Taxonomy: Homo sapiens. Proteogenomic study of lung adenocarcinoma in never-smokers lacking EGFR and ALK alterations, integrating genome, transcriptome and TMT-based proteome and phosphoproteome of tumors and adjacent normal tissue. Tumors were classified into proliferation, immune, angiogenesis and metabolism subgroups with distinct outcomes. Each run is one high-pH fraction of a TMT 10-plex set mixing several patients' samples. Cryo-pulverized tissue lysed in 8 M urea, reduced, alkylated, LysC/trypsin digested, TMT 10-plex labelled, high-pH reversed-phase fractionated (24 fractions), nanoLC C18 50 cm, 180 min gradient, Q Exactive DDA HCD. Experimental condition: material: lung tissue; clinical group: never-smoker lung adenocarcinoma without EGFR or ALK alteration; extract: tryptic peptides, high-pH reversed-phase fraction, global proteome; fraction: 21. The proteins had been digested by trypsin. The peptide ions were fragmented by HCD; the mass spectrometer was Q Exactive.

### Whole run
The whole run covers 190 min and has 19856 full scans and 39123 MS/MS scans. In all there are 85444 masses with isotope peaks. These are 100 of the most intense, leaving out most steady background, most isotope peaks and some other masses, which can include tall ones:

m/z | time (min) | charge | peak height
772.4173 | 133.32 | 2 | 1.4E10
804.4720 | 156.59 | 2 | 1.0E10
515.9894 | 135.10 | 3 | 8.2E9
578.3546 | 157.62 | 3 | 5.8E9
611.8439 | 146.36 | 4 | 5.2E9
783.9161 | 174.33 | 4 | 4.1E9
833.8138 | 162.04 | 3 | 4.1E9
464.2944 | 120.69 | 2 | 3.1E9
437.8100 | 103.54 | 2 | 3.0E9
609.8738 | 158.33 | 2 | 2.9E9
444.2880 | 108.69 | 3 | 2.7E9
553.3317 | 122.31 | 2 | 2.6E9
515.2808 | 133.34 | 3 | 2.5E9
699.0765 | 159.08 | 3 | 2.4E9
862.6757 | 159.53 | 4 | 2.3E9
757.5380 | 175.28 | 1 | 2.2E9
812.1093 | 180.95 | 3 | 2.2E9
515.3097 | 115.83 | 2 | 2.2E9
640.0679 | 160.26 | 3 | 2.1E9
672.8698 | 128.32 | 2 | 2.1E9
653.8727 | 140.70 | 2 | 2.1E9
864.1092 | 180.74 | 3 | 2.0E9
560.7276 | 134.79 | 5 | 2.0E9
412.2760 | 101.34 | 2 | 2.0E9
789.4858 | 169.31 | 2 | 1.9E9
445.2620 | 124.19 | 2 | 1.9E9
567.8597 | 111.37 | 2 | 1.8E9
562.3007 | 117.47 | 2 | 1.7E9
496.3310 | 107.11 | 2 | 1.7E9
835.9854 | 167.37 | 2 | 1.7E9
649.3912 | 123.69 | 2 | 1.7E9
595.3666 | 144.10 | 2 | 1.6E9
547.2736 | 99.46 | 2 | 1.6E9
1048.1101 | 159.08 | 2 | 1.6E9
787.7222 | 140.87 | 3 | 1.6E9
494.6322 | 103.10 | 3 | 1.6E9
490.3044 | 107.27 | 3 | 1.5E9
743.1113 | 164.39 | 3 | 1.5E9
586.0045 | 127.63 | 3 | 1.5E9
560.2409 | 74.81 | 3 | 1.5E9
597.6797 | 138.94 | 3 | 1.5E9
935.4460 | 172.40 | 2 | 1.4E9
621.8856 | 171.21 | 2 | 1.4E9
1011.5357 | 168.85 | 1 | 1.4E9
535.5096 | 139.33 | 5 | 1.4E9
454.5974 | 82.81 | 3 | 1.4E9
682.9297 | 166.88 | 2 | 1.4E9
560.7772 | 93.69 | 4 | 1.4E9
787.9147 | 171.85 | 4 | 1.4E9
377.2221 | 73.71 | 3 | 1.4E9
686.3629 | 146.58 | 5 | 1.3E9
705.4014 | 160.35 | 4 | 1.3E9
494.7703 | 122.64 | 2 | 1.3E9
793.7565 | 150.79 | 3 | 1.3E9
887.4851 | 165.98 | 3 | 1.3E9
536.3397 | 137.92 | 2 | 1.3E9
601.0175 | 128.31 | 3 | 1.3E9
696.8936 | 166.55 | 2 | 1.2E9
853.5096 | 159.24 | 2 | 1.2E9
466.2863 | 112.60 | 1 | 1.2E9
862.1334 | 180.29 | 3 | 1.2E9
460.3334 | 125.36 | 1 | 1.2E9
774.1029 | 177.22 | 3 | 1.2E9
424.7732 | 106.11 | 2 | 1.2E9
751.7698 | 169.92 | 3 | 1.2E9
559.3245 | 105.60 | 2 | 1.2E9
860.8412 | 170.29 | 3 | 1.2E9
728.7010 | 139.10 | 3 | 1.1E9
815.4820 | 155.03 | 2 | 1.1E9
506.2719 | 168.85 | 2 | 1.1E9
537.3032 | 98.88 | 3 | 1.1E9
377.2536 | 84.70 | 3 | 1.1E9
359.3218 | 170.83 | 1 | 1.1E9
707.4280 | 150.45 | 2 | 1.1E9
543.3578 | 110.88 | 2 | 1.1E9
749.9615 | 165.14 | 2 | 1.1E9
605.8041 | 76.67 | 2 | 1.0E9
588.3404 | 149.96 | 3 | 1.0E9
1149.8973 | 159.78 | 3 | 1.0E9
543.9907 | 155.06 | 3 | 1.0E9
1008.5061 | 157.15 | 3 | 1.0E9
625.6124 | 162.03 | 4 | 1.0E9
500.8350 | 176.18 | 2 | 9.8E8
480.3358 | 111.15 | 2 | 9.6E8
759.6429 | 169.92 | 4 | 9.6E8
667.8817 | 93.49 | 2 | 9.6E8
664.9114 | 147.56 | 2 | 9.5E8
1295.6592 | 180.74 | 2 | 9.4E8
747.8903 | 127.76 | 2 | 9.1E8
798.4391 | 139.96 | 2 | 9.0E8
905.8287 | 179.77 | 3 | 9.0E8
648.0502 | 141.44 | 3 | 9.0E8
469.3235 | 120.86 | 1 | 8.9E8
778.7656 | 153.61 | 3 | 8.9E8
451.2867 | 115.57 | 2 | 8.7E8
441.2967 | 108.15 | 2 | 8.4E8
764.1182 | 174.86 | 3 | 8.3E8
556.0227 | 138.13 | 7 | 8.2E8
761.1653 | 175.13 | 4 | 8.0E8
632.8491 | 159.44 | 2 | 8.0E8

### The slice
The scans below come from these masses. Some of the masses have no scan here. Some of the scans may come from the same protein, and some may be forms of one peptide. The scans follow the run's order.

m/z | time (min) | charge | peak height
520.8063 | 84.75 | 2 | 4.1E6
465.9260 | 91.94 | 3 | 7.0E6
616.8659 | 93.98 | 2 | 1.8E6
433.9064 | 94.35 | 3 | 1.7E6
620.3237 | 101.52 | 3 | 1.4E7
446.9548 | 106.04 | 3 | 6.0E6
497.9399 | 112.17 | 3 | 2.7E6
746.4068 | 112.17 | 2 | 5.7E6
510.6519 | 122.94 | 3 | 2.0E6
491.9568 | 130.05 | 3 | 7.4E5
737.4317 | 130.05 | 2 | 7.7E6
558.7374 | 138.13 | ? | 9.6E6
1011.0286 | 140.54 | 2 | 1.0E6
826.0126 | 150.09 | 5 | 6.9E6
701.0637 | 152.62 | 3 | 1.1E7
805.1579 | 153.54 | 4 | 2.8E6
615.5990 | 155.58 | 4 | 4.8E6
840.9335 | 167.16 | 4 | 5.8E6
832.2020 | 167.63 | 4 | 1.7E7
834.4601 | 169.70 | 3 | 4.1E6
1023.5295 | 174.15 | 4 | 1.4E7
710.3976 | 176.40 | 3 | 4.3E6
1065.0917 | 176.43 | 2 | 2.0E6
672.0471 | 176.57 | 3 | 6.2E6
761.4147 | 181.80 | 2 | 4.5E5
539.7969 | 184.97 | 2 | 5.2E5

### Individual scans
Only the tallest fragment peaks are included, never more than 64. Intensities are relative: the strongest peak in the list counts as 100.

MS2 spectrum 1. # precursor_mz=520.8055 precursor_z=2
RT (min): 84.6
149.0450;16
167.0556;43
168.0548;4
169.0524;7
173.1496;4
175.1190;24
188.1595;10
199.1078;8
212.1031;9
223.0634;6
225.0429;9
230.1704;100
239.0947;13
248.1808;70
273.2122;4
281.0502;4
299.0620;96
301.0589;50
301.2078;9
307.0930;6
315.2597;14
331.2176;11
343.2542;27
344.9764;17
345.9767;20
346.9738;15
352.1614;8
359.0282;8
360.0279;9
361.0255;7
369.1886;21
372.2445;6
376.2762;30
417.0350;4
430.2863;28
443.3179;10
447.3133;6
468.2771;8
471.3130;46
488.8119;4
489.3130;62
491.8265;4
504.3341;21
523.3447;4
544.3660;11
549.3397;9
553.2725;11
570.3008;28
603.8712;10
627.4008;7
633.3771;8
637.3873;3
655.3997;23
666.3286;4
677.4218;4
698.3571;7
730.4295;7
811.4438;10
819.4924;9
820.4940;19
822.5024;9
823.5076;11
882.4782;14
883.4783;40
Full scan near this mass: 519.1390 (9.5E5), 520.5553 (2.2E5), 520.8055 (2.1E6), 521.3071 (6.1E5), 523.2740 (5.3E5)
Likeliest peptide: [+229.1629]-LQPSPNR [good, 90%]
Protein: Arf-GAP with SH3 domain, ANK repeat and PH domain-containing protein 2 (ASAP2, O43150)
Identified fragments: 175.1190 = y1; 230.1704 = cleaved tag; 315.2597 = a1; 343.2542 = b1; 369.1886 = y3-NH3; 443.3179 = a2; 471.3130 = b2; 553.2725 = y5-NH3; 570.3008 = y5; 627.4008 = a4; 637.3873 = b4-H2O; 655.3997 = b4; 698.3571 = y6

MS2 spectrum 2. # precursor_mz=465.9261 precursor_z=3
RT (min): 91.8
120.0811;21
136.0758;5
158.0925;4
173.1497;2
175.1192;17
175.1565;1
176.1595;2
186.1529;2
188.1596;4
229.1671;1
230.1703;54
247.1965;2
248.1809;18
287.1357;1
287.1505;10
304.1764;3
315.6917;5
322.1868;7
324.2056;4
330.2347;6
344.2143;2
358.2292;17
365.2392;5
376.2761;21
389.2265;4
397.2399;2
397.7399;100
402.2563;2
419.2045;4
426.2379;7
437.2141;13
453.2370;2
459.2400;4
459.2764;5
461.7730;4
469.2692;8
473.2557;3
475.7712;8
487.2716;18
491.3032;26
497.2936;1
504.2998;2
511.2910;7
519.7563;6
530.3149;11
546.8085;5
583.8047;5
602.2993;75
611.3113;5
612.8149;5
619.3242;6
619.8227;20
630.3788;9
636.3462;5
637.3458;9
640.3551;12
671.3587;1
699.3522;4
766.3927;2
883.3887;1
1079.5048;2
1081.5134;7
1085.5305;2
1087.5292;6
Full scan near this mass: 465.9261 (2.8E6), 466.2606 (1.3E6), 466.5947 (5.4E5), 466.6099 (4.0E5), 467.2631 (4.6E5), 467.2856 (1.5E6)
Likeliest peptide: [+229.1629]-QEDFRDK[+229.1629] [firm, 99%]
Protein: YLP motif-containing protein 1 (YLPM1, P49750)
Identified fragments: 120.0811 = immonium F; 230.1703 = cleaved tag; 304.1764 = internal FR; 315.6917 = y3-NH3^2; 324.2056 = y3^2; 330.2347 = a1; 358.2292 = b1; 376.2761 = y1; 389.2265 = y4-NH3^2; 397.7399 = y4^2; 419.2045 = internal DFR; 453.2370 = b5^2; 459.2764 = a2; 487.2716 = b2; 491.3032 = y2; 602.2993 = b3; 630.3788 = y3-NH3

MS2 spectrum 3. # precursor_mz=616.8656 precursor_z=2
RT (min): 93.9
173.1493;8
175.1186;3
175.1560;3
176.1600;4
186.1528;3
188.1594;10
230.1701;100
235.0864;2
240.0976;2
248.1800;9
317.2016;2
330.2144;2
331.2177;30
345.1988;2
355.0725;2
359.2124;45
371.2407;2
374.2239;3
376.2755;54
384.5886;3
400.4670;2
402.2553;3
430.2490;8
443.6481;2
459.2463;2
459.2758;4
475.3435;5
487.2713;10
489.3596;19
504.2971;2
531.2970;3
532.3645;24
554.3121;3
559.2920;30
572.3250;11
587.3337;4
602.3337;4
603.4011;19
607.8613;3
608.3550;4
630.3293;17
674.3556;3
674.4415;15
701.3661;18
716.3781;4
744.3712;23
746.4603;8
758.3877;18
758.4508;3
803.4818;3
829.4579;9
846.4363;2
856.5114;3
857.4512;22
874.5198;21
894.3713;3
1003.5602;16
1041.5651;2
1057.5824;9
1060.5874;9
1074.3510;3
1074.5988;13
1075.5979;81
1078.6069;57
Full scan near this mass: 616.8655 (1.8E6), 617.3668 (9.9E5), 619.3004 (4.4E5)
Likeliest peptide: [+229.1629]-EAEAAGVK[+229.1629] [firm, 99%]
Protein: Ankyrin repeat and SAM domain-containing protein 1A (ANKS1A, Q92625)
Identified fragments: 230.1701 = cleaved tag; 331.2177 = a1; 359.2124 = b1; 376.2755 = y1; 402.2553 = a2; 430.2490 = b2; 475.3435 = y2; 531.2970 = a3; 532.3645 = y3; 559.2920 = b3; 602.3337 = a4; 603.4011 = y4; 607.8613 = p-H2O^2; 608.3550 = p-NH3^2; 630.3293 = b4; 674.4415 = y5; 701.3661 = b5; 758.3877 = b6; 803.4818 = y6; 829.4579 = a7; 856.5114 = y7-H2O; 857.4512 = b7; 874.5198 = y7

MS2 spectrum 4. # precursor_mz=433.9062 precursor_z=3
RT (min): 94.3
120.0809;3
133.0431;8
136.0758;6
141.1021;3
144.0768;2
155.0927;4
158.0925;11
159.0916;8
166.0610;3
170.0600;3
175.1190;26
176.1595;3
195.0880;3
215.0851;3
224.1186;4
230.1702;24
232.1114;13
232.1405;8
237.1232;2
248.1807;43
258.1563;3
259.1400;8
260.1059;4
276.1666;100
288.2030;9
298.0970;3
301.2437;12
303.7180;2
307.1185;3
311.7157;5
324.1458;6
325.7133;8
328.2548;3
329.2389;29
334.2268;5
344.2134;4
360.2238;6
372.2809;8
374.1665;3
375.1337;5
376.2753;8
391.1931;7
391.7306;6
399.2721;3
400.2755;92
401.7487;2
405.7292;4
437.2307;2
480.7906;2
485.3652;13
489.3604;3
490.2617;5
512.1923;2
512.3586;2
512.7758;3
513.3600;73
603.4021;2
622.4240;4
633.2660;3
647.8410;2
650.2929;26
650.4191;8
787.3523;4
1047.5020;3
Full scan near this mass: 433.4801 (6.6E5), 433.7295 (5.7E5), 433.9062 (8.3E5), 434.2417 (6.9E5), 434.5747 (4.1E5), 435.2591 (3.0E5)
Likeliest peptide: [+229.1629]-VALHC[+57.0215]VDTR [firm, 99%]
Protein: Tsukushi (TSKU, Q8WUA8)
Identified fragments: 133.0431 = immonium C(cam); 158.0925 = y1-NH3; 175.1190 = y1; 230.1702 = cleaved tag; 232.1114 = internal C[+57.0215]V-CO; 237.1232 = y4-NH3^2; 258.1563 = y2-H2O; 259.1400 = y2-NH3; 260.1059 = internal C[+57.0215]V; 276.1666 = y2; 298.0970 = internal HC[+57.0215]; 301.2437 = a1; 325.7133 = b4^2; 329.2389 = b1; 372.2809 = a2; 374.1665 = y3-NH3; 375.1337 = internal C[+57.0215]VD; 391.1931 = y3; 400.2755 = b2; 405.7292 = b5^2; 485.3652 = a3; 490.2617 = y4; 512.1923 = internal HC[+57.0215]VD; 512.7758 = b7^2; 513.3600 = b3; 622.4240 = a4; 633.2660 = y5-NH3; 650.2929 = y5; 650.4191 = b4; 787.3523 = y6

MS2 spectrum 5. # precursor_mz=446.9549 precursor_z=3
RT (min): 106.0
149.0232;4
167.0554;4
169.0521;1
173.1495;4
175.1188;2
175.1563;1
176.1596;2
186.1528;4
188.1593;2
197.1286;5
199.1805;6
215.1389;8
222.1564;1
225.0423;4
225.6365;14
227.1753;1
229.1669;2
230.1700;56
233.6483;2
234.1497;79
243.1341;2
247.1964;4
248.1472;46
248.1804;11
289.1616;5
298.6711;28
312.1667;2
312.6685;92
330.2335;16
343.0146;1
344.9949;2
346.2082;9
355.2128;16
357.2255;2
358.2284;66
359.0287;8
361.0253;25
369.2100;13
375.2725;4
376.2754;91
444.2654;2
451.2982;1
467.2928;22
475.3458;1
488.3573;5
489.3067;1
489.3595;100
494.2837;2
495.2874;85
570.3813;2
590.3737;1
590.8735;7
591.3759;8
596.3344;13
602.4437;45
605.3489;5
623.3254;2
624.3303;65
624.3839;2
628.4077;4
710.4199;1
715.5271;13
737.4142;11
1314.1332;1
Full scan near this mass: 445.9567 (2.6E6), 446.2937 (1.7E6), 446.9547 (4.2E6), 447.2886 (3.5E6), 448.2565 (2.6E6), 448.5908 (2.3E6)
Likeliest peptide: [+229.1629]-QHEIILK[+229.1629] [firm, 99%]
Protein: YLP motif-containing protein 1 (YLPM1, P49750)
Identified fragments: 199.1805 = internal II-CO; 215.1389 = internal EI-CO; 227.1753 = internal II; 230.1700 = cleaved tag; 243.1341 = internal EI; 248.1472 = b2^2; 312.6685 = b3^2; 330.2335 = a1; 358.2284 = b1; 369.2100 = b4^2; 376.2754 = y1; 467.2928 = a2; 489.3595 = y2; 495.2874 = b2; 596.3344 = a3; 602.4437 = y3; 624.3303 = b3; 715.5271 = y4; 737.4142 = b4

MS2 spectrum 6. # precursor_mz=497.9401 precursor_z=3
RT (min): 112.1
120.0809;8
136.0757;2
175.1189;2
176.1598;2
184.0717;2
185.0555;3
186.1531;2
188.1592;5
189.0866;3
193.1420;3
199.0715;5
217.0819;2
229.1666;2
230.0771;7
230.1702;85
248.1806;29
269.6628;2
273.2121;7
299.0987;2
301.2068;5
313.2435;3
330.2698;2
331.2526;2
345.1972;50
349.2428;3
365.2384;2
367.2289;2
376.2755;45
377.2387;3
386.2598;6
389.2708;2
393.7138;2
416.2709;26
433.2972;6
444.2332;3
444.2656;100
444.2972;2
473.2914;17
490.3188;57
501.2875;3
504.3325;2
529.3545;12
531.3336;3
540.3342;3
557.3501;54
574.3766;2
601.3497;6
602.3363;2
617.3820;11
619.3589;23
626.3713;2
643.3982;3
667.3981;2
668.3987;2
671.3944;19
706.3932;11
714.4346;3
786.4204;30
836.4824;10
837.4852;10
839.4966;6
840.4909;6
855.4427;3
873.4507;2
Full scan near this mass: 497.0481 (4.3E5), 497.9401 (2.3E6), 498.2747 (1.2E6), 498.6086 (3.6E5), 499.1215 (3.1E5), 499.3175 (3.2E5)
Likeliest peptide: [+229.1629]-DVLNDSENK[+229.1629] [firm, 99%]
Protein: Utrophin (UTRN, P46939)
Identified fragments: 189.0866 = internal SE-CO; 199.0715 = internal SE-H2O; 217.0819 = internal SE; 230.0771 = internal ND; 230.1702 = cleaved tag; 345.1972 = b1; 376.2755 = y1; 416.2709 = a2; 444.2656 = b2; 473.2914 = y2-NH3; 490.3188 = y2; 529.3545 = a3; 557.3501 = b3; 601.3497 = y3-H2O; 602.3363 = y3-NH3; 619.3589 = y3; 643.3982 = a4; 671.3944 = b4; 706.3932 = y4; 786.4204 = b5; 855.4427 = b6-H2O; 873.4507 = b6

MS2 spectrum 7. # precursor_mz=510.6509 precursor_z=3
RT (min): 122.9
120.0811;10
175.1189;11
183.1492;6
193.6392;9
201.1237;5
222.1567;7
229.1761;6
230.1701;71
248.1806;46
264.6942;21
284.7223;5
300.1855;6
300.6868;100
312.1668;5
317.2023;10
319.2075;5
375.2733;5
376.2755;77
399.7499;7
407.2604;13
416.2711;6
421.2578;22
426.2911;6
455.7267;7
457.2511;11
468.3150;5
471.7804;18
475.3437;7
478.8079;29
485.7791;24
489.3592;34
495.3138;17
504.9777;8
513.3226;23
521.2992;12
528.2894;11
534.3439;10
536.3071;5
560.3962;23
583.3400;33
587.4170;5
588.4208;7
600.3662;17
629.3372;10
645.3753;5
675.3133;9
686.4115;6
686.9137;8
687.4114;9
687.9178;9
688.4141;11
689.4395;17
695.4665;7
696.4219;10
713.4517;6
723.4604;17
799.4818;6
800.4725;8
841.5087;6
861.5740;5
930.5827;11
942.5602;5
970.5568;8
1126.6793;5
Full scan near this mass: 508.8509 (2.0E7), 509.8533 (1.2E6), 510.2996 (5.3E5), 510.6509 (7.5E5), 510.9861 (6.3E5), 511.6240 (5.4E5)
Likeliest peptide: [+229.1629]-RVDIQEALK[+229.1629] [firm, 99%]
Protein: SWI/SNF-related matrix-associated actin-dependent regulator of chromatin subfamily D member 3 (SMARCD3, Q6STE5)
Identified fragments: 193.6392 = b1^2; 230.1701 = cleaved tag; 300.6868 = b3^2; 376.2755 = y1; 421.2578 = b5^2; 468.3150 = b2-NH3; 485.7791 = b6^2; 489.3592 = y2; 504.9777 = p-NH3^3; 521.2992 = b7^2; 560.3962 = y3; 583.3400 = b3-NH3; 600.3662 = b3; 689.4395 = y4; 696.4219 = b4-NH3; 713.4517 = b4; 799.4818 = y5-H2O; 800.4725 = y5-NH3; 841.5087 = b5; 930.5827 = y6; 942.5602 = a6; 970.5568 = b6

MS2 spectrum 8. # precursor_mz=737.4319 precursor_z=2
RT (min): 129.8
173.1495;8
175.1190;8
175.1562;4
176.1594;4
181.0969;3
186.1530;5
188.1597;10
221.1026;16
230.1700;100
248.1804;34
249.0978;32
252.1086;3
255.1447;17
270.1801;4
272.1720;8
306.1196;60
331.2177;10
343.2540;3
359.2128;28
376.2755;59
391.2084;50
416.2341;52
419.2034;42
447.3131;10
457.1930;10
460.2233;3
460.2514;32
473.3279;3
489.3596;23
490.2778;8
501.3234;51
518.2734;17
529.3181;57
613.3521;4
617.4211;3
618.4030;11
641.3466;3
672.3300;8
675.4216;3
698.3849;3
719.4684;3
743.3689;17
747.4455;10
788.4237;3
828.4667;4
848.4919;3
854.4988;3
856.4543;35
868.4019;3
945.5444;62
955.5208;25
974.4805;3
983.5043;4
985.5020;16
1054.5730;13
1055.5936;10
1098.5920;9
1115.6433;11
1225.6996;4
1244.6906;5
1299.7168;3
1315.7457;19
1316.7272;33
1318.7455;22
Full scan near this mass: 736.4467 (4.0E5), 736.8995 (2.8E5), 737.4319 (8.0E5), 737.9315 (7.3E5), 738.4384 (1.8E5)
Likeliest peptide: [+229.1629]-EGLPTEEIK[+229.1629] [firm, 99%]
Protein: Utrophin (UTRN, P46939)
Identified fragments: 230.1700 = cleaved tag; 331.2177 = a1; 359.2128 = b1; 376.2755 = y1; 416.2341 = b2; 457.1930 = internal PTEE; 489.3596 = y2; 501.3234 = a3; 529.3181 = b3; 618.4030 = y3; 747.4455 = y4; 828.4667 = a6; 848.4919 = y5; 856.4543 = b6; 945.5444 = y6; 985.5020 = b7; 1098.5920 = b8; 1115.6433 = y8

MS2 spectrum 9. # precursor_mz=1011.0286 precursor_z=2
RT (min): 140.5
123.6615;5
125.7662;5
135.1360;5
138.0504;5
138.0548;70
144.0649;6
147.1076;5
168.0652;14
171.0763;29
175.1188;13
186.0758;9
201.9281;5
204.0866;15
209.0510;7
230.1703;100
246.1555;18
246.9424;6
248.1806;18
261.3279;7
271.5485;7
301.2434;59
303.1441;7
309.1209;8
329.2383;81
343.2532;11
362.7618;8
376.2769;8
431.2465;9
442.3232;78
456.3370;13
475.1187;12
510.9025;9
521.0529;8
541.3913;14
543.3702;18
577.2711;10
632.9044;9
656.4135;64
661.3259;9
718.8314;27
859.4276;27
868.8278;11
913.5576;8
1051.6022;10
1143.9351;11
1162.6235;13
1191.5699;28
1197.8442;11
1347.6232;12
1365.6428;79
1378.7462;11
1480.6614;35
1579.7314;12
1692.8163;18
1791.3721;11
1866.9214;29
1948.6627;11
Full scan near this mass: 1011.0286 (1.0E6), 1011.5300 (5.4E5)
Likeliest peptide: [+229.1629]-VLVDSSFGQPTTQGEAR [firm, 99%]
Protein: Cleavage and polyadenylation specificity factor subunit 1 (CPSF1, Q10570)
Identified fragments: 175.1188 = y1; 230.1703 = cleaved tag; 246.1555 = y2; 301.2434 = a1; 329.2383 = b1; 442.3232 = b2; 541.3913 = b3; 656.4135 = b4; 661.3259 = y6; 859.4276 = y8; 1162.6235 = b9; 1191.5699 = y11; 1347.6232 = y13-H2O; 1365.6428 = y13; 1480.6614 = y14; 1579.7314 = y15; 1692.8163 = y16

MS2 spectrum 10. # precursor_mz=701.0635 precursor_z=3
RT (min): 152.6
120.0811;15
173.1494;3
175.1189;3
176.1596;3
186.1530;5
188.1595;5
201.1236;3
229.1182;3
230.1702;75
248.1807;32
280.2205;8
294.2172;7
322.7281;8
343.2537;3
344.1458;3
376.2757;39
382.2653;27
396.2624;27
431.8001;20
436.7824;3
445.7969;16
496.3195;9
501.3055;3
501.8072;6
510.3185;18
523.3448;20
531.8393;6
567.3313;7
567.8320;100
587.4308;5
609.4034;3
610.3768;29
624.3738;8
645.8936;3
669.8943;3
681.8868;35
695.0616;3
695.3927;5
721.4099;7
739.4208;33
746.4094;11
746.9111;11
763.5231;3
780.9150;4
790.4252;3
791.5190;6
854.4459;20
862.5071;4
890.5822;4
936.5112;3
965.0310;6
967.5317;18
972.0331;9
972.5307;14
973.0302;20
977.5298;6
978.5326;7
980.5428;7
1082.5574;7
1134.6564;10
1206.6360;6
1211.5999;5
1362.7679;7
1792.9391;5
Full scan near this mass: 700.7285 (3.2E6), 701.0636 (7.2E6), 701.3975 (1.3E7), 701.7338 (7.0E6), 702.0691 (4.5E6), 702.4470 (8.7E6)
Likeliest peptide: [+229.1629]-K[+229.1629]GFVEDLDESFK[+229.1629] [firm, 99%]
Protein: Protein disulfide-isomerase TMX3 (TMX3, Q96JJ7)
Identified fragments: 120.0811 = immonium F; 201.1236 = internal VE-CO; 229.1182 = internal VE; 230.1702 = cleaved tag; 294.2172 = b1^2; 322.7281 = b2^2; 344.1458 = internal VED; 376.2757 = y1; 396.2624 = b3^2; 445.7969 = b4^2; 501.8072 = b5-NH3^2; 510.3185 = b5^2; 523.3448 = y2; 567.8320 = b6^2; 587.4308 = b1; 610.3768 = y3; 624.3738 = b7^2; 681.8868 = b8^2; 695.0616 = p-H2O^3; 695.3927 = p-NH3^3; 721.4099 = y4-H2O; 739.4208 = y4; 746.4094 = b9^2; 746.9111 = b9^2 13C; 763.5231 = a3; 780.9150 = b10-H2O^2; 791.5190 = b3; 854.4459 = y5; 890.5822 = b4; 967.5317 = y6; 1082.5574 = y7; 1134.6564 = b6; 1211.5999 = y8; 1362.7679 = b8

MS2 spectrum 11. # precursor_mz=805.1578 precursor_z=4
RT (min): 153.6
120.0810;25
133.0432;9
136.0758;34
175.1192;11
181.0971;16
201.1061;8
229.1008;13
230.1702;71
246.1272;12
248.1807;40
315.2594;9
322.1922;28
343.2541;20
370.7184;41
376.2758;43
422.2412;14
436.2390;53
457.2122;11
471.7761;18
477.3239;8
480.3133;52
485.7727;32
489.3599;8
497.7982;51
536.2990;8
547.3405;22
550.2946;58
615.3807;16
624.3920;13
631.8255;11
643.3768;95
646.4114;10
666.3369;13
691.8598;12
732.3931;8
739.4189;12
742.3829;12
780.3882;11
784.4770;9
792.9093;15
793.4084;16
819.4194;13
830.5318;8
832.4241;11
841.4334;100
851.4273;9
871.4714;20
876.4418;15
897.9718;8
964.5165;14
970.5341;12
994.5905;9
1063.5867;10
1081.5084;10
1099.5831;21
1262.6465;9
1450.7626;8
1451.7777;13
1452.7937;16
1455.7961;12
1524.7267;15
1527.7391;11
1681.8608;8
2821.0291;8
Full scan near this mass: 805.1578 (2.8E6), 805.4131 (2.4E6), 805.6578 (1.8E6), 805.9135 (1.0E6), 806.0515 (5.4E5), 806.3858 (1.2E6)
Likeliest peptide: [+229.1629]-LHYPMVEYC[+57.0215]IPTTSGEDVRDFTK[+229.1629] selected as M+1 [firm, 99%]
Protein: Utrophin (UTRN, P46939)
Identified fragments: 120.0810 = immonium F; 133.0432 = immonium C(cam); 136.0758 = immonium Y; 201.1061 = internal PM-CO; 229.1008 = internal PM; 230.1702 = cleaved tag; 315.2594 = a1; 322.1922 = b3^2; 343.2541 = b1; 370.7184 = b4^2; 376.2758 = y1; 436.2390 = b5^2; 457.2122 = internal PMVE; 477.3239 = y2; 480.3133 = b2; 485.7727 = b6^2; 497.7982 = y6^2; 550.2946 = b7^2; 615.3807 = a3; 624.3920 = y3; 631.8255 = b8^2; 643.3768 = b3; 691.8598 = y10^2; 739.4189 = y4; 742.3829 = y11^2; 792.9093 = y12^2; 793.4084 = y12^2 13C; 832.4241 = y13-H2O^2; 841.4334 = y13^2; 871.4714 = b5; 897.9718 = y14^2; 970.5341 = b6; 994.5905 = y6; 1099.5831 = b7; 1262.6465 = b8; 1681.8608 = y13

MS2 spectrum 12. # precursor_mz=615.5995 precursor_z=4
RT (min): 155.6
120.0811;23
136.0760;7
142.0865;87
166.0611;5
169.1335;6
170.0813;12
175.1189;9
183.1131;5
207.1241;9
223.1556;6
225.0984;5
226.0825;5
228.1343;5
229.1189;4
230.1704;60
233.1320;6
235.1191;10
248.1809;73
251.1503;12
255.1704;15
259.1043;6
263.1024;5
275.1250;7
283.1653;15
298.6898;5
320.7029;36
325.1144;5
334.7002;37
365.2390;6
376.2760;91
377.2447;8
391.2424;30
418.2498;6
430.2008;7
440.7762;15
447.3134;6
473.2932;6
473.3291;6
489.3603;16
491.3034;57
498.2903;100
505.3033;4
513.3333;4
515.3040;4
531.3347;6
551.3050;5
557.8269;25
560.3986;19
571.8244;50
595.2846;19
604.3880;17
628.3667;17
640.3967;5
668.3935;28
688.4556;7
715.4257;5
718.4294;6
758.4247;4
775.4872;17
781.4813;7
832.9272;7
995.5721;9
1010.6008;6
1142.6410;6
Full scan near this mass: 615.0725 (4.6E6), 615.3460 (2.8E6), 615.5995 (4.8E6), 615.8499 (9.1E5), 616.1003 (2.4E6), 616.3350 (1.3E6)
Likeliest peptide: [+229.1629]-TSLHIVDFLVQNSGNLDK[+229.1629] selected as M+1 [firm, 98%]
Protein: Arf-GAP with SH3 domain, ANK repeat and PH domain-containing protein 2 (ASAP2, O43150)
Identified fragments: 120.0811 = immonium F; 223.1556 = internal LH-CO; 228.1343 = internal VQ; 229.1189 = internal LD; 230.1704 = cleaved tag; 251.1503 = internal LH; 259.1043 = internal NSG; 263.1024 = internal DF; 334.7002 = b4^2; 376.2760 = y1; 391.2424 = b5^2; 418.2498 = b2; 440.7762 = b6^2; 473.2932 = y2-H2O; 491.3034 = y2; 498.2903 = b7^2; 531.3347 = b3; 571.8244 = b8^2; 604.3880 = y3; 628.3667 = b9^2; 640.3967 = a4; 668.3935 = b4; 718.4294 = y4; 758.4247 = y5-NH3; 781.4813 = b5; 995.5721 = b7; 1142.6410 = b8

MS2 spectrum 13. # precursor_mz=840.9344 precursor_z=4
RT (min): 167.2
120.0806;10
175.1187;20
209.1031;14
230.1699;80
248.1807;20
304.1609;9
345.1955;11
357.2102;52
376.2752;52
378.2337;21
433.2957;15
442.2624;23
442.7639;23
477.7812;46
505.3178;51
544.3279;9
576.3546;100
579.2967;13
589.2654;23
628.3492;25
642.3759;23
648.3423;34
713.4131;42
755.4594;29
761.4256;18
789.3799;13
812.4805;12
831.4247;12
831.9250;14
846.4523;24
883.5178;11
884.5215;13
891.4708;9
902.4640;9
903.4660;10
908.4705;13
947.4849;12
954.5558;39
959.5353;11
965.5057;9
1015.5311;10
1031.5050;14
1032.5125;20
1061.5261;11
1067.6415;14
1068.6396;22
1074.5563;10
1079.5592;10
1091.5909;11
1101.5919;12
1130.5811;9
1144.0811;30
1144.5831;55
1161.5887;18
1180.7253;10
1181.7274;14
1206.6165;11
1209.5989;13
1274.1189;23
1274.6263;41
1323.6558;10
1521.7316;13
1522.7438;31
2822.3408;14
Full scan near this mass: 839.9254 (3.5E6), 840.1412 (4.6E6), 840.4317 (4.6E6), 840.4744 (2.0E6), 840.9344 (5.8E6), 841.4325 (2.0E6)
Likeliest peptide: [+229.1629]-STTELGENLQELRDLTQEMEVHAEK[+229.1629] selected as M+2 [firm, 99%]
Protein: Utrophin (UTRN, P46939)
Identified fragments: 230.1699 = cleaved tag; 357.2102 = y4^2; 376.2752 = y1; 505.3178 = y2; 576.3546 = y3; 648.3423 = b4; 713.4131 = y4; 761.4256 = b5; 812.4805 = y5; 908.4705 = b14^2; 947.4849 = b7; 1015.5311 = b16^2; 1061.5261 = b8; 1079.5592 = b17^2; 1144.0811 = b18^2; 1144.5831 = b18^2 13C; 1206.6165 = y18^2; 1209.5989 = b19^2; 1274.1189 = b20^2; 1274.6263 = b20^2 13C; 1323.6558 = b21^2

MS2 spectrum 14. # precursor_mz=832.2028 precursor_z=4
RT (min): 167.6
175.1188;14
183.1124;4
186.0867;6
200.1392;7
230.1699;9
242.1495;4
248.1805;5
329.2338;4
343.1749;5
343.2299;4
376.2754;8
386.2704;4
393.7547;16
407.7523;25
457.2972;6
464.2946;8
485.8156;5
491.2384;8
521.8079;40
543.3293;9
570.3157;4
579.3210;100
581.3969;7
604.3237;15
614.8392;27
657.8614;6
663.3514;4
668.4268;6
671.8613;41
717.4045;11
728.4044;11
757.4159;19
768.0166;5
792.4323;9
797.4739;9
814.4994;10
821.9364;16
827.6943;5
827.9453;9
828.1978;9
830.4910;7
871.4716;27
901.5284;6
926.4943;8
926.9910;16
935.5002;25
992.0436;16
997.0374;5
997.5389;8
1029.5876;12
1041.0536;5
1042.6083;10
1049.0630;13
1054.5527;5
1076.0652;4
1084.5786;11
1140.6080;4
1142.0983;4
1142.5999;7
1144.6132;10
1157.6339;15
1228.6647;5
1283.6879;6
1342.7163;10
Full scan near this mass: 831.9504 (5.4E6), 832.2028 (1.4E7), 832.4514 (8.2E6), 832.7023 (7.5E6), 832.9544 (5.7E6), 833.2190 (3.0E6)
Likeliest peptide: [+229.1629]-RLVSELDDANLQVENVRDQALILMNAR selected as M+1 [firm, 99%]
Protein: Utrophin (UTRN, P46939)
Identified fragments: 175.1188 = y1; 186.0867 = internal AN; 230.1699 = cleaved tag; 242.1495 = internal LQ; 343.1749 = y3-NH3; 343.2299 = b4^2; 386.2704 = b1; 407.7523 = b5^2; 464.2946 = b6^2; 491.2384 = y4; 521.8079 = b7^2; 570.3157 = b8-H2O^2; 579.3210 = b8^2; 581.3969 = b3-NH3; 604.3237 = y5; 614.8392 = b9^2; 663.3514 = b10-NH3^2; 668.4268 = b4-NH3; 671.8613 = b10^2; 717.4045 = y6; 728.4044 = b11^2; 757.4159 = y13^2; 792.4323 = b12^2; 797.4739 = b5-NH3; 814.4994 = b5; 821.9364 = y14^2; 827.6943 = p-NH3^4; 827.9453 = p-NH3^4 13C; 828.1978 = p-NH3^4 13C2; 830.4910 = y7; 871.4716 = y15^2; 901.5284 = y8; 926.4943 = y16-H2O^2; 926.9910 = y16-NH3^2; 935.5002 = y16^2; 992.0436 = y17^2; 1029.5876 = y9; 1042.6083 = b7; 1049.0630 = y18^2; 1076.0652 = y19-NH3^2; 1084.5786 = y19^2; 1140.6080 = b8-NH3; 1142.0983 = y20^2; 1142.5999 = y20^2 13C; 1144.6132 = y10; 1157.6339 = b8; 1228.6647 = b9; 1283.6879 = y11-NH3; 1342.7163 = b10

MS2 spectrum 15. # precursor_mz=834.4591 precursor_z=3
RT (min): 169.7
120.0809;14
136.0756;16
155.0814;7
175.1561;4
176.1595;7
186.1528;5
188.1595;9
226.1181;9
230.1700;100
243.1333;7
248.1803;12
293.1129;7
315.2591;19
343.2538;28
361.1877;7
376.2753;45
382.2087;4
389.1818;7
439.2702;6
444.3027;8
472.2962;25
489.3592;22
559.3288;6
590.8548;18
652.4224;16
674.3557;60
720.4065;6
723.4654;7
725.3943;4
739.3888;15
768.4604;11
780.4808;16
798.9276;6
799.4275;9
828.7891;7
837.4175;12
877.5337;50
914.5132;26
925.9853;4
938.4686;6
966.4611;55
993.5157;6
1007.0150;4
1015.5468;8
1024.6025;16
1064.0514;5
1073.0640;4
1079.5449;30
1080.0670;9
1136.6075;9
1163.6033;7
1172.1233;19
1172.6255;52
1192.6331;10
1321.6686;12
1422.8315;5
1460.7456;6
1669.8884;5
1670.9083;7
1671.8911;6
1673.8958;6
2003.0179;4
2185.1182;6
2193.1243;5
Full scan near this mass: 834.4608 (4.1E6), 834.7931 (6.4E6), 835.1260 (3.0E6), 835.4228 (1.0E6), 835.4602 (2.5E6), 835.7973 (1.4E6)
Likeliest peptide: [+229.1629]-LESDYEILERFPGAYLK[+229.1629] [firm, 99%]
Protein: Isoleucine--tRNA ligase, cytoplasmic (IARS1, P41252)
Identified fragments: 120.0809 = immonium F; 136.0756 = immonium Y; 155.0814 = internal PG; 226.1181 = internal PGA; 230.1700 = cleaved tag; 243.1333 = internal EI; 293.1129 = internal YE; 315.2591 = a1; 343.2538 = b1; 376.2753 = y1; 389.1818 = internal PGAY; 439.2702 = y6^2; 444.3027 = a2; 472.2962 = b2; 489.3592 = y2; 559.3288 = b3; 590.8548 = y8^2; 652.4224 = y3; 674.3557 = b4; 723.4654 = y4; 739.3888 = b10^2; 768.4604 = y11^2; 780.4808 = y5; 828.7891 = p-NH3^3; 837.4175 = b5; 877.5337 = y6; 914.5132 = y13^2; 938.4686 = a6; 966.4611 = b6; 1007.0150 = b15^2; 1015.5468 = y15^2; 1024.6025 = y7; 1079.5449 = b7; 1080.0670 = y16^2; 1192.6331 = b8; 1321.6686 = b9; 1422.8315 = y10; 1460.7456 = b10-NH3

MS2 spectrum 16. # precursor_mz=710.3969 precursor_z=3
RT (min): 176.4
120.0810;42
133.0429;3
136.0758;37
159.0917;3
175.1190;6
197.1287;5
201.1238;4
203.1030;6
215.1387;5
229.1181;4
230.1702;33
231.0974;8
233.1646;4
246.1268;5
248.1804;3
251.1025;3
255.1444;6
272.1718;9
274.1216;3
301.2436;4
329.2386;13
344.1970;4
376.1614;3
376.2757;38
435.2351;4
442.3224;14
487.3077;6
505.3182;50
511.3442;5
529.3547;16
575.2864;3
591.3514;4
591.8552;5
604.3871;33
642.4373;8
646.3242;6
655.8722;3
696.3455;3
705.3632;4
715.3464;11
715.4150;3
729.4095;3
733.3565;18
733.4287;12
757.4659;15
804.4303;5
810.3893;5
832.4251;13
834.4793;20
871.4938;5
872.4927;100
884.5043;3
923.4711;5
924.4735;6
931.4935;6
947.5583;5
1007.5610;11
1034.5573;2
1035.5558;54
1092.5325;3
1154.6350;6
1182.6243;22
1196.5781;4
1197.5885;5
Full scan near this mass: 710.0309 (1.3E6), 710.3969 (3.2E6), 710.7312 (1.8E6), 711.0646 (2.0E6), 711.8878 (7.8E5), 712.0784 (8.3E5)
Likeliest peptide: [+229.1629]-VLSLDDYFITEVEK[+229.1629] [firm, 99%]
Protein: YLP motif-containing protein 1 (YLPM1, P49750)
Identified fragments: 120.0810 = immonium F; 136.0758 = immonium Y; 197.1287 = internal IT-H2O; 201.1238 = internal LS; 203.1030 = internal TE-CO; 215.1387 = internal IT; 229.1181 = internal LD; 230.1702 = cleaved tag; 231.0974 = internal TE; 301.2436 = a1; 329.2386 = b1; 376.2757 = y1; 442.3224 = b2; 487.3077 = y2-H2O; 505.3182 = y2; 511.3442 = b3-H2O; 529.3547 = b3; 604.3871 = y3; 642.4373 = b4; 715.4150 = y4-H2O; 733.4287 = y4; 757.4659 = b5; 834.4793 = y5; 872.4927 = b6; 947.5583 = y6; 1007.5610 = a7; 1035.5558 = b7; 1154.6350 = a8; 1182.6243 = b8

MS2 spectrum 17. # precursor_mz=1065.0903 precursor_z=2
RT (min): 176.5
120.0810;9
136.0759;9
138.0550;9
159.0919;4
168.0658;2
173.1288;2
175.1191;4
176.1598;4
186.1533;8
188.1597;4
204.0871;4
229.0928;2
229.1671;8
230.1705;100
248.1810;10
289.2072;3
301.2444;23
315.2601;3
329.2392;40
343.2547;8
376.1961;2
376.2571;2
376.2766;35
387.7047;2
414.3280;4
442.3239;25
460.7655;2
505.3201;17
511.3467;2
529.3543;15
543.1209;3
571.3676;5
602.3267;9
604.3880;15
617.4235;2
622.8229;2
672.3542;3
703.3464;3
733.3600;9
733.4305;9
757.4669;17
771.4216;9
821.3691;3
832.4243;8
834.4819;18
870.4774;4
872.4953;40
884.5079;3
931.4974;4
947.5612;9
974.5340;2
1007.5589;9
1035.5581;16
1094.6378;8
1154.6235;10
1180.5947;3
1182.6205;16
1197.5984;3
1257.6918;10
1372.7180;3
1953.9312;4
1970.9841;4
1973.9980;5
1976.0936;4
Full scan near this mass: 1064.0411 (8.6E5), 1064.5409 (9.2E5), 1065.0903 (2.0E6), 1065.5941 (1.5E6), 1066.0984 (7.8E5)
The same neutral mass as scan 16, in a different charge state and at about the same time. The peaks in common include that scan's b7, b8, y1, y2, y3, y4, y5 and y6.
Likeliest peptide: [+229.1629]-VLSLDDYFITEVEK[+229.1629] [firm, 99%]
Protein: YLP motif-containing protein 1 (YLPM1, P49750)
Identified fragments: 120.0810 = immonium F; 136.0759 = immonium Y; 230.1705 = cleaved tag; 301.2444 = a1; 329.2392 = b1; 376.2766 = y1; 414.3280 = a2; 442.3239 = b2; 505.3201 = y2; 511.3467 = b3-H2O; 529.3543 = b3; 604.3880 = y3; 733.4305 = y4; 757.4669 = b5; 834.4819 = y5; 872.4953 = b6; 947.5612 = y6; 1007.5589 = a7; 1035.5581 = b7; 1094.6378 = y7; 1182.6205 = b8; 1257.6918 = y8; 1372.7180 = y9

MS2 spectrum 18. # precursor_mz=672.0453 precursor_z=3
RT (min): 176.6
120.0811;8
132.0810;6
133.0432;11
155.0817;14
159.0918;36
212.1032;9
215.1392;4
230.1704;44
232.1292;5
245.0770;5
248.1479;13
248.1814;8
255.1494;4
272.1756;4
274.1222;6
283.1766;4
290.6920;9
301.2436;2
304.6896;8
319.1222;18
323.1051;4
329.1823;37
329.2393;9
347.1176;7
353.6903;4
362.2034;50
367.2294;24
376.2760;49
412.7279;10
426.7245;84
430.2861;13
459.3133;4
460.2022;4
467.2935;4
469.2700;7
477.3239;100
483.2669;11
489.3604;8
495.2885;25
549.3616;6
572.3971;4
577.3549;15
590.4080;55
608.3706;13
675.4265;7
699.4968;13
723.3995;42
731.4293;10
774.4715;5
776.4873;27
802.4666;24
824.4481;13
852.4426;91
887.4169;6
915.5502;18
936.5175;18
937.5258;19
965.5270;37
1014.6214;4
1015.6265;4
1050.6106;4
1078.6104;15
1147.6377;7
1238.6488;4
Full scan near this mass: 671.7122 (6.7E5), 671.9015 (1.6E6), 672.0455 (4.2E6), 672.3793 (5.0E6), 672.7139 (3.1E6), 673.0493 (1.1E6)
Likeliest peptide: [+229.1629]-HQLDEIIC[+57.0215]WLTK[+229.1629] [firm, 99%]
Protein: Utrophin (UTRN, P46939)
Identified fragments: 133.0432 = immonium C(cam); 159.0918 = immonium W; 215.1392 = internal LT; 230.1704 = cleaved tag; 245.0770 = internal DE; 248.1479 = b2^2; 274.1222 = internal IC[+57.0215]; 304.6896 = b3^2; 319.1222 = internal C[+57.0215]W-CO; 347.1176 = internal C[+57.0215]W; 353.6903 = b4-NH3^2; 362.2034 = b4^2; 367.2294 = b1; 376.2760 = y1; 426.7245 = b5^2; 459.3133 = y2-H2O; 460.2022 = internal IC[+57.0215]W; 467.2935 = a2; 477.3239 = y2; 483.2669 = b6^2; 495.2885 = b2; 572.3971 = y3-H2O; 590.4080 = y3; 608.3706 = b3; 723.3995 = b4; 776.4873 = y4; 824.4481 = y11^2; 852.4426 = b5; 936.5175 = y5; 937.5258 = a6; 965.5270 = b6; 1050.6106 = a7; 1078.6104 = b7; 1238.6488 = b8

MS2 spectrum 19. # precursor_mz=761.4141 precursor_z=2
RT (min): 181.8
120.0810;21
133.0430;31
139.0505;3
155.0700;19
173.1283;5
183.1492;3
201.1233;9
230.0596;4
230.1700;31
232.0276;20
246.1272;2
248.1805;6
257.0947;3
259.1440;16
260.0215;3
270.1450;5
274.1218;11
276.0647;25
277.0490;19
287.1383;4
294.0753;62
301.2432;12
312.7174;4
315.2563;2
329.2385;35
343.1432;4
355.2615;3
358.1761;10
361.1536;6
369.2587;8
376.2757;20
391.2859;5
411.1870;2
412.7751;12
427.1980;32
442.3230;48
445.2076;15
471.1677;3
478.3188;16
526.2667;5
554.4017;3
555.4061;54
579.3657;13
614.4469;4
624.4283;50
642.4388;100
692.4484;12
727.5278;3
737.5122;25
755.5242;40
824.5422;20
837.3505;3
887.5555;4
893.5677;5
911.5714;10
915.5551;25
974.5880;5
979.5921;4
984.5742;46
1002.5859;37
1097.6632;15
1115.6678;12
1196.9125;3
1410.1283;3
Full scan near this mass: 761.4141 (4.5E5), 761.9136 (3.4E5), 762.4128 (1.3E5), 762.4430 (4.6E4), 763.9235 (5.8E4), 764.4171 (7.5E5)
Likeliest peptide: [+229.1629]-VLLSIC[+57.0215]SLLC[+57.0215]D [firm, 99%]
Protein: Ubiquitin-conjugating enzyme E2 D2 (UBE2D2, P62837) (or a close relative)
Identified fragments: 133.0430 = immonium C(cam); 173.1283 = internal LS-CO; 201.1233 = internal LS; 230.1700 = cleaved tag; 246.1272 = internal IC[+57.0215]-CO; 274.1218 = internal IC[+57.0215]; 276.0647 = y2-H2O; 294.0753 = y2; 301.2432 = a1; 329.2385 = b1; 343.1432 = internal SIC[+57.0215]-H2O; 361.1536 = internal SIC[+57.0215]; 442.3230 = b2; 555.4061 = b3; 614.4469 = a4; 624.4283 = b4-H2O; 642.4388 = b4; 727.5278 = a5; 737.5122 = b5-H2O; 755.5242 = b5; 887.5555 = a6; 915.5551 = b6; 974.5880 = a7; 984.5742 = b7-H2O; 1002.5859 = b7; 1097.6632 = b8-H2O; 1115.6678 = b8

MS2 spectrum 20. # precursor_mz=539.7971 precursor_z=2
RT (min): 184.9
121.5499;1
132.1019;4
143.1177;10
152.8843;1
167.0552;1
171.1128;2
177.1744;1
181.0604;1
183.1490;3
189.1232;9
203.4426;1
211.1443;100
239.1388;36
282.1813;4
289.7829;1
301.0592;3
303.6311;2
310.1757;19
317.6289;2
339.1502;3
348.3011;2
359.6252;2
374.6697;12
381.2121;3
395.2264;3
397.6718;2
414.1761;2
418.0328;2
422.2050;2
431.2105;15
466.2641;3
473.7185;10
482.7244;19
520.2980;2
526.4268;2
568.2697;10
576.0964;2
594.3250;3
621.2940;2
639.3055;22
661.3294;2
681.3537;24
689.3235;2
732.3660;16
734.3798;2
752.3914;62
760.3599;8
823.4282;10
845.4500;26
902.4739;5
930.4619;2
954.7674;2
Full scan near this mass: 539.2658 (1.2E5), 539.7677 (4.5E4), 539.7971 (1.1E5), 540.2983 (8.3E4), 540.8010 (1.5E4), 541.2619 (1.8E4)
Likeliest peptide: none found

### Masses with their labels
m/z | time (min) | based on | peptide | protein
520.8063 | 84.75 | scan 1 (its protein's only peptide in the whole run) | [+229.1629]-LQPSPNR | ASAP2 (rests on one peptide)
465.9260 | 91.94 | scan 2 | [+229.1629]-QEDFRDK[+229.1629] | YLPM1
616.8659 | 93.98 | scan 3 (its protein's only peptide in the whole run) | [+229.1629]-EAEAAGVK[+229.1629] | ANKS1A (rests on one peptide)
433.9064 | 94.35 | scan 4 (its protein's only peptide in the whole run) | [+229.1629]-VALHC[+57.0215]VDTR | TSKU (rests on one peptide)
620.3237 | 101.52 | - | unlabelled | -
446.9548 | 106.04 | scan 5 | [+229.1629]-QHEIILK[+229.1629] | YLPM1
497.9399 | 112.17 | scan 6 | [+229.1629]-DVLNDSENK[+229.1629] | UTRN
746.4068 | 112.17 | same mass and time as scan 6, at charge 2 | [+229.1629]-DVLNDSENK[+229.1629] | UTRN
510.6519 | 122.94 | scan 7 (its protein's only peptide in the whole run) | [+229.1629]-RVDIQEALK[+229.1629] | SMARCD3 (rests on one peptide)
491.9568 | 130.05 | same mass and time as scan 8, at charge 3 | [+229.1629]-EGLPTEEIK[+229.1629] | UTRN
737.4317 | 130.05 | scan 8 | [+229.1629]-EGLPTEEIK[+229.1629] | UTRN
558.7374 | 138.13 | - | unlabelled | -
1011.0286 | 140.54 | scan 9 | [+229.1629]-VLVDSSFGQPTTQGEAR | CPSF1
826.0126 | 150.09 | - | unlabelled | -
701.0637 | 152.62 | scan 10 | [+229.1629]-K[+229.1629]GFVEDLDESFK[+229.1629] | TMX3
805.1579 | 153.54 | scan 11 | [+229.1629]-LHYPMVEYC[+57.0215]IPTTSGEDVRDFTK[+229.1629] selected as M+1 | UTRN
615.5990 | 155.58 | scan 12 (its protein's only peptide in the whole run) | [+229.1629]-TSLHIVDFLVQNSGNLDK[+229.1629] selected as M+1 | ASAP2 (rests on one peptide)
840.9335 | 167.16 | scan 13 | [+229.1629]-STTELGENLQELRDLTQEMEVHAEK[+229.1629] selected as M+2 | UTRN
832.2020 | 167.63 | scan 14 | [+229.1629]-RLVSELDDANLQVENVRDQALILMNAR selected as M+1 | UTRN
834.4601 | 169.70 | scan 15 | [+229.1629]-LESDYEILERFPGAYLK[+229.1629] | IARS1
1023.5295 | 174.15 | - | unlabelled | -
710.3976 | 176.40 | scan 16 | [+229.1629]-VLSLDDYFITEVEK[+229.1629] | YLPM1
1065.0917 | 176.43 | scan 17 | [+229.1629]-VLSLDDYFITEVEK[+229.1629] | YLPM1
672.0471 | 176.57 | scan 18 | [+229.1629]-HQLDEIIC[+57.0215]WLTK[+229.1629] | UTRN
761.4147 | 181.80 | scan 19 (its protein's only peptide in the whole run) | [+229.1629]-VLLSIC[+57.0215]SLLC[+57.0215]D | UBE2D2 (or a close relative) (rests on one peptide)
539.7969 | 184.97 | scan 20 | unlabelled | -

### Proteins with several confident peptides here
- Scans 1 and 12: 2 peptides of Arf-GAP with SH3 domain, ANK repeat and PH domain-containing protein 2 (ASAP2, O43150). These scans cover residues 599-616 and 709-715 of its 1006 residues.
- Scans 2, 5, 16 and 17: 3 peptides of YLP motif-containing protein 1 (YLPM1, P49750). These scans cover residues 1054-1060, 1452-1458 and 1868-1881 of its 2146 residues.
- Scans 6, 8, 11, 13, 14 and 18: 6 peptides of Utrophin (UTRN, P46939). These scans cover residues 762-770, 921-929, 1692-1718, 2091-2102, 2111-2135 and 3109-3131 of its 3433 residues.